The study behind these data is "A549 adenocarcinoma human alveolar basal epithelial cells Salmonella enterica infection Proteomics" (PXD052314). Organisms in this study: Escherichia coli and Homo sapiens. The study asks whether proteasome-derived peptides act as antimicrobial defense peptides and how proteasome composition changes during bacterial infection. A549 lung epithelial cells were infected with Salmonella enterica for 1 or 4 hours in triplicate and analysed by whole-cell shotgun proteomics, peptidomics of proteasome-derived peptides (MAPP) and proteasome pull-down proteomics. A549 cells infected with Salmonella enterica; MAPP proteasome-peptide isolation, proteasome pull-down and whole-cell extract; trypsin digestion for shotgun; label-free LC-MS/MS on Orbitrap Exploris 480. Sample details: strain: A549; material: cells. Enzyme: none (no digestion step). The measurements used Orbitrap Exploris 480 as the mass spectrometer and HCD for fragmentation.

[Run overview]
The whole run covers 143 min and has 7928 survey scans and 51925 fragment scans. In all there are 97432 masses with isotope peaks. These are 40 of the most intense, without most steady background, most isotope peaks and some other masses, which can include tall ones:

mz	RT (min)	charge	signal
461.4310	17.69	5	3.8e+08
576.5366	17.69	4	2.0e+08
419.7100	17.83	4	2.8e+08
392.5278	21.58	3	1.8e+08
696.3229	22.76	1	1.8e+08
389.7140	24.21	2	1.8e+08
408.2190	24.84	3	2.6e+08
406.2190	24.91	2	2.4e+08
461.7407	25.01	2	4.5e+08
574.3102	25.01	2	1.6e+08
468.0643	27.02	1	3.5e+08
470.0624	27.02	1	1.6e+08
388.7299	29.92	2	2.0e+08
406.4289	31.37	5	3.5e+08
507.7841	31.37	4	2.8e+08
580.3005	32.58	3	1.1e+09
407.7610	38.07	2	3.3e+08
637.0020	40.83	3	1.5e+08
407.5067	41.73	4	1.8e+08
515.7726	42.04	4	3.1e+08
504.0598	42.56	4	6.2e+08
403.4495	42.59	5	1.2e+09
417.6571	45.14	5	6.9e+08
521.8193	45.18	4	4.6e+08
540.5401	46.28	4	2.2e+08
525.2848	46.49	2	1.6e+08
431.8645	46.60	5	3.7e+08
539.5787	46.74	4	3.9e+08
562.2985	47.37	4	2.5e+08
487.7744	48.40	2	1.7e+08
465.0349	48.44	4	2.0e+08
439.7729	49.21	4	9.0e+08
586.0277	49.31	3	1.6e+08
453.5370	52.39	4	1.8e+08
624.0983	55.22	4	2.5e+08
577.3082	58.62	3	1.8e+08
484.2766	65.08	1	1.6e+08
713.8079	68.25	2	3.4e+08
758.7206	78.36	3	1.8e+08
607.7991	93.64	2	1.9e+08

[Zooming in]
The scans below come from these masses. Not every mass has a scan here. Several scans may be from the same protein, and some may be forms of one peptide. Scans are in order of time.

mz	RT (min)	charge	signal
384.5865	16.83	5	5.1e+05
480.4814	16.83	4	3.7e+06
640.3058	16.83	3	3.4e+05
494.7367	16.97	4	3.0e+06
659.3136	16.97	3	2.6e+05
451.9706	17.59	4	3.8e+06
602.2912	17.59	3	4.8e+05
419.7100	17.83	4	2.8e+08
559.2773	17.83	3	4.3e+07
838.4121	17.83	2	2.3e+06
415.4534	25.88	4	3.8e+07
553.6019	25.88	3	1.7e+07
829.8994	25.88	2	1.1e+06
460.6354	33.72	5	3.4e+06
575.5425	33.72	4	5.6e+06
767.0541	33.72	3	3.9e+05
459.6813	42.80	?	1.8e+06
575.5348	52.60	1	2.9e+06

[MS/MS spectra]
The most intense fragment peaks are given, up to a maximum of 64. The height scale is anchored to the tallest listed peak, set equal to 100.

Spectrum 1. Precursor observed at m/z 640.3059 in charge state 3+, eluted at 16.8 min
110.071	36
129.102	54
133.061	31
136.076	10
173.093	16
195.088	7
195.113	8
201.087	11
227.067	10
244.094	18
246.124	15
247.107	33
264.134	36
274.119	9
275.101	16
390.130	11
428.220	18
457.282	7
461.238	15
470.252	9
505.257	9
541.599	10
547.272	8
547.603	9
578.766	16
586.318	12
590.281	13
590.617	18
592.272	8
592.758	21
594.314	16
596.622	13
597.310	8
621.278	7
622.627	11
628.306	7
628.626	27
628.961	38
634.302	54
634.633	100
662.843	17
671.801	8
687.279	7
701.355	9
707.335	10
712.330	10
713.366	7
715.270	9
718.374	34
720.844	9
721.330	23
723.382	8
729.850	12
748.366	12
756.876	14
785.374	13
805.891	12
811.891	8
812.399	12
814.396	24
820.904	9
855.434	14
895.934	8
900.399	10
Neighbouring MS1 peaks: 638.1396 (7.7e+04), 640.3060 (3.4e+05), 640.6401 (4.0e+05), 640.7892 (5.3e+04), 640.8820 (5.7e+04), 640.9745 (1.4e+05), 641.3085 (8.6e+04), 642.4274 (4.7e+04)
Candidate peptides:
* QYDSTHGKFHGTVKAEN (prob. 99%)
Peaks accounted for: 133.061 = y(1), 461.238 = y(4), 718.374 = y(7), 855.434 = y(8), 428.220 = y(8)++, 594.314 = y(11)++, 662.843 = y(12)++, 713.366 = y(13)++, 756.876 = y(14)++, 814.396 = y(15)++, 895.934 = y(16)++, 729.850 = b(13)++, 244.094 = y(2)-H2O, 748.366 = y(14)-NH3++, 805.891 = y(15)-NH3++, 274.119 = b(2)-H2O, 275.101 = b(2)-NH3, 390.130 = b(3)-NH3, 715.270 = b(6)-NH3, 592.272 = b(10)-H2O++, 592.758 = b(10)-NH3++, 621.278 = b(11)-NH3++, 671.801 = b(12)-NH3++, 720.844 = b(13)-H2O++, 721.330 = b(13)-NH3++, 785.374 = b(14)-NH3++, 820.904 = b(15)-NH3++, 264.134 = a(2), 634.302 = precursor-H2O+++, 634.633 = precursor-NH3+++, 173.093 = internal AE-CO, 195.088 = internal HG, 201.087 = internal AE, 470.252 = internal HGKF, 110.071 = immonium H, 136.076 = immonium Y

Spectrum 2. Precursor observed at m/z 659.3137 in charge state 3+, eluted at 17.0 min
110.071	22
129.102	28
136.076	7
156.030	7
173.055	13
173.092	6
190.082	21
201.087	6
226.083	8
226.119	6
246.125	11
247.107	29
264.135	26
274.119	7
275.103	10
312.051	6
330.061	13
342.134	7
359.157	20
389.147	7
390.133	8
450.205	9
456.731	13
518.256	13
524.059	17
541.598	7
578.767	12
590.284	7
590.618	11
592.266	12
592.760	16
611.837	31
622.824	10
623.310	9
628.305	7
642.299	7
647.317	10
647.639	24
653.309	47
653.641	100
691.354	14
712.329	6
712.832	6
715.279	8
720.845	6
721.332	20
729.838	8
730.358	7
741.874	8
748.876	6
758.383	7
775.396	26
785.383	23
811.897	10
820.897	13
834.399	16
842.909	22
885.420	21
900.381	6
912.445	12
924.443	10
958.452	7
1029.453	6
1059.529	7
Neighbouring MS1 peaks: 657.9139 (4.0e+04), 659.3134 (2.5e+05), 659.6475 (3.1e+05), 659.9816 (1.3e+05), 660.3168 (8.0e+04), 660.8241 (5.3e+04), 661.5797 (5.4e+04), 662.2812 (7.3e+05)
Relative to scan 1, this peptide measures about 57.02 Da heavier. The peaks in common include scan 1's b(13)++. Shifted by that mass, divided by the ion's charge: scan 1's y(1) to 190.082 (y(2) here), y(4) to 518.256 (y(5) here), y(7) to 775.396 (y(8) here), y(8) to 912.445 (y(9) here), y(8)++ to 456.731 (y(9)++ here).
Candidate peptides:
* QYDSTHGKFHGTVKAENG (prob. 99%)
Peaks accounted for: 190.082 = y(2), 518.256 = y(5), 775.396 = y(8), 912.445 = y(9), 456.731 = y(9)++, 1059.529 = y(10), 622.824 = y(12)++, 691.354 = y(13)++, 741.874 = y(14)++, 785.383 = y(15)++, 842.909 = y(16)++, 924.443 = y(17)++, 729.838 = b(13)++, 173.055 = y(2)-NH3, 758.383 = y(8)-NH3, 834.399 = y(16)-NH3++, 274.119 = b(2)-H2O, 275.103 = b(2)-NH3, 389.147 = b(3)-H2O, 390.133 = b(3)-NH3, 715.279 = b(6)-NH3, 900.381 = b(8)-NH3, 450.205 = b(8)-H2O++, 592.266 = b(10)-H2O++, 592.760 = b(10)-NH3++, 720.845 = b(13)-H2O++, 721.332 = b(13)-NH3++, 820.897 = b(15)-NH3++, 885.420 = b(16)-NH3++, 264.135 = a(2), 653.309 = precursor-H2O+++, 653.641 = precursor-NH3+++, 173.092 = internal AE-CO, 201.087 = internal AE, 110.071 = immonium H, 136.076 = immonium Y

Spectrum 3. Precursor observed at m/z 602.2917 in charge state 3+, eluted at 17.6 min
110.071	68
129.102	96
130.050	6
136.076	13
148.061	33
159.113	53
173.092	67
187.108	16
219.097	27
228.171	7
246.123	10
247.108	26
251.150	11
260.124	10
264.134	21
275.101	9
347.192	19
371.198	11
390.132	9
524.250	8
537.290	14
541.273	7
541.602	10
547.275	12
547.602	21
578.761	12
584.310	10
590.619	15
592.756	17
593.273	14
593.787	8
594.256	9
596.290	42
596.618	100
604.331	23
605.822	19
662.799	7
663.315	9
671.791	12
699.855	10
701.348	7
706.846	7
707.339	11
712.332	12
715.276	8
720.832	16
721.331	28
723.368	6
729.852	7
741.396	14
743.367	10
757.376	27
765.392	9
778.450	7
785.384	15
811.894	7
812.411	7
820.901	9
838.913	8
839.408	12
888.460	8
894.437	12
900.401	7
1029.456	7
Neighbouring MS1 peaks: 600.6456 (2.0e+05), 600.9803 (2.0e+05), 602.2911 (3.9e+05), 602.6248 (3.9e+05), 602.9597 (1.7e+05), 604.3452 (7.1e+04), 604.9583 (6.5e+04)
Relative to scan 1, the neutral mass is about 114.04 Da lighter. Recurring here: that scan's b(13)++. Moved by the same mass, divided by the ion's charge: scan 1's y(4) to 347.192 (y(3) here), y(7) to 604.331 (y(6) here), y(8) to 741.396 (y(7) here), y(8)++ to 371.198 (y(7)++ here), y(11)++ to 537.290 (y(10)++ here).
Candidate peptides:
* QYDSTHGKFHGTVKAE (prob. 99%)
Peaks accounted for: 148.061 = y(1), 219.097 = y(2), 347.192 = y(3), 604.331 = y(6), 741.396 = y(7), 371.198 = y(7)++, 888.460 = y(8), 537.290 = y(10)++, 605.822 = y(11)++, 699.855 = y(13)++, 757.376 = y(14)++, 838.913 = y(15)++, 729.852 = b(13)++, 130.050 = y(1)-H2O, 723.368 = y(7)-H2O, 275.101 = b(2)-NH3, 390.132 = b(3)-NH3, 715.276 = b(6)-NH3, 900.401 = b(8)-NH3, 592.756 = b(10)-NH3++, 671.791 = b(12)-NH3++, 720.832 = b(13)-H2O++, 721.331 = b(13)-NH3++, 785.384 = b(14)-NH3++, 820.901 = b(15)-NH3++, 264.134 = a(2), 596.290 = precursor-H2O+++, 596.618 = precursor-NH3+++, 228.171 = internal VK, 110.071 = immonium H, 136.076 = immonium Y, 839.408 = y(15)++ iso1

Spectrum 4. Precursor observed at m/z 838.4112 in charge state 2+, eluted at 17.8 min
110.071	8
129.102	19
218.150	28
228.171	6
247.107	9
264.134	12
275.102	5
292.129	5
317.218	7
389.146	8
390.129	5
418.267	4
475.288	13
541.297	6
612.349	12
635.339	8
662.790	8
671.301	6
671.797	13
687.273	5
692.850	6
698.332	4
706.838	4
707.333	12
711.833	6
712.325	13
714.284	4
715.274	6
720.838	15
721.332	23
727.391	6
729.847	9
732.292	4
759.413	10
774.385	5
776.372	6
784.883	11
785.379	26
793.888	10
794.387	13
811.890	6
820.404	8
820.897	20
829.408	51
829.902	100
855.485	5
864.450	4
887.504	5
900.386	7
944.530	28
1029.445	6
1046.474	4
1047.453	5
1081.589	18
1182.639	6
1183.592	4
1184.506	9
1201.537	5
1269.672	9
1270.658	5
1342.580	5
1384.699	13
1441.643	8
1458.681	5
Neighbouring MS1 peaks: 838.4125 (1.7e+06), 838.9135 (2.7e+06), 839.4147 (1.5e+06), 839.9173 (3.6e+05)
Relative to scan 3, the neutral mass is about 129.05 Da lighter. Recurring here: scan 3's b(13)++. Moved by the same mass, divided by the ion's charge: that scan's y(3) to 218.150 (y(2) here), y(6) to 475.288 (y(5) here), y(7) to 612.349 (y(6) here), y(8) to 759.413 (y(7) here), y(11)++ to 541.297 (y(10)++ here).
Candidate peptides:
* QYDSTHGKFHGTVKA (prob. 99%)
Peaks accounted for: 218.150 = y(2), 317.218 = y(3), 418.267 = y(4), 475.288 = y(5), 612.349 = y(6), 759.413 = y(7), 887.504 = y(8), 944.530 = y(9), 1081.589 = y(10), 541.297 = y(10)++, 1182.639 = y(11), 1269.672 = y(12), 635.339 = y(12)++, 1384.699 = y(13), 692.850 = y(13)++, 774.385 = y(14)++, 292.129 = b(2), 732.292 = b(6), 1201.537 = b(10), 1458.681 = b(13), 729.847 = b(13)++, 793.888 = b(14)++, 275.102 = b(2)-NH3, 389.146 = b(3)-H2O, 390.129 = b(3)-NH3, 714.284 = b(6)-H2O, 715.274 = b(6)-NH3, 900.386 = b(8)-NH3, 1046.474 = b(9)-H2O, 1047.453 = b(9)-NH3, 1184.506 = b(10)-NH3, 1342.580 = b(12)-NH3, 671.301 = b(12)-H2O++, 671.797 = b(12)-NH3++, 1441.643 = b(13)-NH3, 720.838 = b(13)-H2O++, 721.332 = b(13)-NH3++, 784.883 = b(14)-H2O++, 785.379 = b(14)-NH3++, 264.134 = a(2), 829.408 = precursor-H2O++, 829.902 = precursor-NH3++, 228.171 = internal VK, 110.071 = immonium H, 794.387 = b(14)++ iso1

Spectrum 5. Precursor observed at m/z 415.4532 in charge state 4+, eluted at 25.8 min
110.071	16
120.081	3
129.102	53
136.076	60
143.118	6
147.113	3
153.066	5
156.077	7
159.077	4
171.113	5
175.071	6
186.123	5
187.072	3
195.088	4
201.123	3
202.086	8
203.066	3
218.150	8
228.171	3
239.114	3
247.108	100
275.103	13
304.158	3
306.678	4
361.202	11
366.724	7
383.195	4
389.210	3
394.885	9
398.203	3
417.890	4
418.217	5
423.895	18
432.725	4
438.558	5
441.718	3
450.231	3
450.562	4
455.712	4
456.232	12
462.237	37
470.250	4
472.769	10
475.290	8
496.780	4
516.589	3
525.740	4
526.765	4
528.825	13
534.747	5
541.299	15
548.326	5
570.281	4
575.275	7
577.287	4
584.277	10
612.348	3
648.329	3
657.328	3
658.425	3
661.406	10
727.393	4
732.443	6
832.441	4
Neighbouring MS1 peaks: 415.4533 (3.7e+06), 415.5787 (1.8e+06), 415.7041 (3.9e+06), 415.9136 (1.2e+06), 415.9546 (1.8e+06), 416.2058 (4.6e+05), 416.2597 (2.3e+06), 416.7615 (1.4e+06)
Relative to scan 4, this peptide measures about 17.02 Da lighter. The peaks in common include that scan's y(2), y(5), y(6) and y(10)++. Moved by the same mass: that scan's b(2) to 275.103.
Candidate peptides:
* [Gln->pyro-Glu]-QYDSTHGKFHGTVKA (prob. 99%)
Peaks accounted for: 218.150 = y(2), 475.290 = y(5), 612.348 = y(6), 306.678 = y(6)++, 472.769 = y(9)++, 541.299 = y(10)++, 361.202 = y(10)+++, 394.885 = y(11)+++, 423.895 = y(12)+++, 462.237 = y(13)+++, 516.589 = y(14)+++, 275.103 = b(2), 201.123 = y(2)-NH3, 247.108 = a(2), 159.077 = internal GT, 175.071 = internal DS-CO, 186.123 = internal GK, 195.088 = internal HG, 203.066 = internal DS, 228.171 = internal VK, 239.114 = internal TH, 470.250 = internal HGKF, 110.071 = immonium H, 120.081 = immonium F, 136.076 = immonium Y

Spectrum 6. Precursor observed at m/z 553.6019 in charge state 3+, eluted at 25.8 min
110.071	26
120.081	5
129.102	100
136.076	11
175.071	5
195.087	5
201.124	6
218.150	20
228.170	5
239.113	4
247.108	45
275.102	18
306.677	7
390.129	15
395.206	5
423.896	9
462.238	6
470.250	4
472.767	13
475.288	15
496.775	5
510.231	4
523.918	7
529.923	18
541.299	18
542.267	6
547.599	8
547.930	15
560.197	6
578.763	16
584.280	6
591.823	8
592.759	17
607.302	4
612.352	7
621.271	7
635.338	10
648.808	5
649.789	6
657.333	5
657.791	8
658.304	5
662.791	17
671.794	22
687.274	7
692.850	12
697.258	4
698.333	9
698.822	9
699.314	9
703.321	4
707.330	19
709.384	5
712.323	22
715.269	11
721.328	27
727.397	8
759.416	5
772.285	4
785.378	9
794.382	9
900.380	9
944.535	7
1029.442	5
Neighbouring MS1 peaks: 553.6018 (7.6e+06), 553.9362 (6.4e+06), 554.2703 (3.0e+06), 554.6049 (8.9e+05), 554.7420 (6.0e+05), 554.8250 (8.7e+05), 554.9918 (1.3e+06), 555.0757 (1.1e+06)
The same neutral mass as scan 5, at another charge and at about the same time. Shared peaks include scan 5's y(2), y(5), y(6), y(6)++, y(9)++, y(10)++, y(12)+++ and y(13)+++.
Candidate peptides:
* [Gln->pyro-Glu]-QYDSTHGKFHGTVKA (prob. 99%)
Peaks accounted for: 218.150 = y(2), 475.288 = y(5), 612.352 = y(6), 306.677 = y(6)++, 759.416 = y(7), 944.535 = y(9), 472.767 = y(9)++, 541.299 = y(10)++, 591.823 = y(11)++, 635.338 = y(12)++, 423.896 = y(12)+++, 692.850 = y(13)++, 462.238 = y(13)+++, 275.102 = b(2), 390.129 = b(3), 715.269 = b(6), 772.285 = b(7), 900.380 = b(8), 592.759 = b(10)++, 621.271 = b(11)++, 671.794 = b(12)++, 721.328 = b(13)++, 785.378 = b(14)++, 201.124 = y(2)-NH3, 560.197 = b(5)-H2O, 697.258 = b(6)-H2O, 1029.442 = b(9)-H2O, 662.791 = b(12)-H2O++, 712.323 = b(13)-H2O++, 247.108 = a(2), 687.274 = a(6), 547.599 = precursor-H2O+++, 547.930 = precursor-NH3+++, 195.087 = internal HG, 228.170 = internal VK, 239.113 = internal TH, 395.206 = internal HGTV, 470.250 = internal HGKF, 110.071 = immonium H, 120.081 = immonium F, 136.076 = immonium Y

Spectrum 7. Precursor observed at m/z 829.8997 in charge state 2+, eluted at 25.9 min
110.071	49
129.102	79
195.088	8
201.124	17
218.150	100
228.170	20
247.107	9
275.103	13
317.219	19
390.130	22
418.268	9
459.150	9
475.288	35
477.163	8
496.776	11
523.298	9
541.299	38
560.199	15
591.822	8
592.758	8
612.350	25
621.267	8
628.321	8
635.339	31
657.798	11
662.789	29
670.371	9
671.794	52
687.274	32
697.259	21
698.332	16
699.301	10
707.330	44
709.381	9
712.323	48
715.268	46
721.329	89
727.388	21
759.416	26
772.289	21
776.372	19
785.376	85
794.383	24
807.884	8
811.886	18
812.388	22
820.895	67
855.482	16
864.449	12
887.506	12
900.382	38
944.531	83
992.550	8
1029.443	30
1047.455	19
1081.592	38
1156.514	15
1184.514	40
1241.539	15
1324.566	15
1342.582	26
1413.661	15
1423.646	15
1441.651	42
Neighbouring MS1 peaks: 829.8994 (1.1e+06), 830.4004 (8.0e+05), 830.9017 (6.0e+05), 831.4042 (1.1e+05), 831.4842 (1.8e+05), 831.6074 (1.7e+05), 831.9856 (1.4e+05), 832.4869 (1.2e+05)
Same neutral mass as scan 6, in a different charge state and at about the same time. Shared peaks include scan 6's y(2), y(5), y(6), y(7), y(9), y(10)++, y(11)++ and y(12)++.
Candidate peptides:
* [Gln->pyro-Glu]-QYDSTHGKFHGTVKA (prob. 99%)
Peaks accounted for: 218.150 = y(2), 317.219 = y(3), 418.268 = y(4), 475.288 = y(5), 612.350 = y(6), 759.416 = y(7), 887.506 = y(8), 944.531 = y(9), 1081.592 = y(10), 541.299 = y(10)++, 591.822 = y(11)++, 635.339 = y(12)++, 275.103 = b(2), 390.130 = b(3), 477.163 = b(4), 715.268 = b(6), 772.289 = b(7), 900.382 = b(8), 1047.455 = b(9), 1184.514 = b(10), 592.758 = b(10)++, 1241.539 = b(11), 621.267 = b(11)++, 1342.582 = b(12), 671.794 = b(12)++, 1441.651 = b(13), 721.329 = b(13)++, 785.376 = b(14)++, 201.124 = y(2)-NH3, 459.150 = b(4)-H2O, 560.199 = b(5)-H2O, 697.259 = b(6)-H2O, 1029.443 = b(9)-H2O, 1324.566 = b(12)-H2O, 662.789 = b(12)-H2O++, 1423.646 = b(13)-H2O, 712.323 = b(13)-H2O++, 776.372 = b(14)-H2O++, 247.107 = a(2), 687.274 = a(6), 1156.514 = a(10), 1413.661 = a(13), 820.895 = precursor-H2O++, 195.088 = internal HG, 228.170 = internal VK, 110.071 = immonium H

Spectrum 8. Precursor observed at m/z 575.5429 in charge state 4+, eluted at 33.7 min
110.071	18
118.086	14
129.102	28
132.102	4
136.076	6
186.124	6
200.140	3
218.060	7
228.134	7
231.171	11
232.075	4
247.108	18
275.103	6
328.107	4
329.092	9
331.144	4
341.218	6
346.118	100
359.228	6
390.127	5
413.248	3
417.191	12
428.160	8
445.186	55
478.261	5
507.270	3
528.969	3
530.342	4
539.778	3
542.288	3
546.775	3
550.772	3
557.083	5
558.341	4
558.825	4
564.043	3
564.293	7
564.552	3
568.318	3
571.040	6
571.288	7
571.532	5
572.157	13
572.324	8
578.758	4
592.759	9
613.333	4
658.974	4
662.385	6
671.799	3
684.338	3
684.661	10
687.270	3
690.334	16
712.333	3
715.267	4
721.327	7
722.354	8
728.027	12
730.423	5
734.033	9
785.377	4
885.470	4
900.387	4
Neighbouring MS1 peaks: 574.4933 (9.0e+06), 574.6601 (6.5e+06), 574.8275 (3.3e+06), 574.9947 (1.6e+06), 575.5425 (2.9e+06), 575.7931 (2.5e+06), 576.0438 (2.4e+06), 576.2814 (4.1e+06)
Relative to scan 7, this peptide measures about 640.36 Da heavier. The peaks in common include that scan's b(2), b(3), b(6), b(8), b(10)++, b(12)++, b(13)++ and b(14)++.
Candidate peptides:
* [Gln->pyro-Glu]-QYDSTHGKFHGTVKAENGKLV (prob. 99%)
Peaks accounted for: 118.086 = y(1), 231.171 = y(2), 528.969 = y(15)+++, 478.261 = y(18)++++, 275.103 = b(2), 390.127 = b(3), 715.267 = b(6), 900.387 = b(8), 592.759 = b(10)++, 671.799 = b(12)++, 721.327 = b(13)++, 785.377 = b(14)++, 690.334 = b(19)+++, 728.027 = b(20)+++, 712.333 = b(13)-H2O++, 247.108 = a(2), 687.270 = a(6), 571.040 = precursor-H2O++++, 571.288 = precursor-NH3++++, 413.248 = internal NGKL, 110.071 = immonium H, 136.076 = immonium Y

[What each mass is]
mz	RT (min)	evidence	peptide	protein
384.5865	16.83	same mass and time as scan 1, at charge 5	QYDSTHGKFHGTVKAEN	GAPDH
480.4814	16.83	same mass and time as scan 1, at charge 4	QYDSTHGKFHGTVKAEN	GAPDH
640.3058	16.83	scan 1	QYDSTHGKFHGTVKAEN	GAPDH
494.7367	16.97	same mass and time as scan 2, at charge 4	QYDSTHGKFHGTVKAENG	GAPDH
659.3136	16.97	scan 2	QYDSTHGKFHGTVKAENG	GAPDH
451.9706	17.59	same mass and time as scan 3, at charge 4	QYDSTHGKFHGTVKAE	GAPDH
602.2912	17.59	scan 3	QYDSTHGKFHGTVKAE	GAPDH
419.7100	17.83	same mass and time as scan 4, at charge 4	QYDSTHGKFHGTVKA	GAPDH
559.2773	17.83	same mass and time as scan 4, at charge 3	QYDSTHGKFHGTVKA	GAPDH
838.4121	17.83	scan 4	QYDSTHGKFHGTVKA	GAPDH
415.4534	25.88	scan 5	[Gln->pyro-Glu]-QYDSTHGKFHGTVKA	GAPDH
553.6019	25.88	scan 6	[Gln->pyro-Glu]-QYDSTHGKFHGTVKA	GAPDH
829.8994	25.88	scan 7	[Gln->pyro-Glu]-QYDSTHGKFHGTVKA	GAPDH
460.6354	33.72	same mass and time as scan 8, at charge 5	[Gln->pyro-Glu]-QYDSTHGKFHGTVKAENGKLV	GAPDH
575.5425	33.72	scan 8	[Gln->pyro-Glu]-QYDSTHGKFHGTVKAENGKLV	GAPDH
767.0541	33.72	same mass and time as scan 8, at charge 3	[Gln->pyro-Glu]-QYDSTHGKFHGTVKAENGKLV	GAPDH
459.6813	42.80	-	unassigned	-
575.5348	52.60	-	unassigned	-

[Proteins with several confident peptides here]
- Scans 1, 2, 3, 4, 5, 6, 7 and 8: 5 peptides of Glyceraldehyde-3-phosphate dehydrogenase (GAPDH, P04406). These scans cover residues 48-68 of its 335 residues.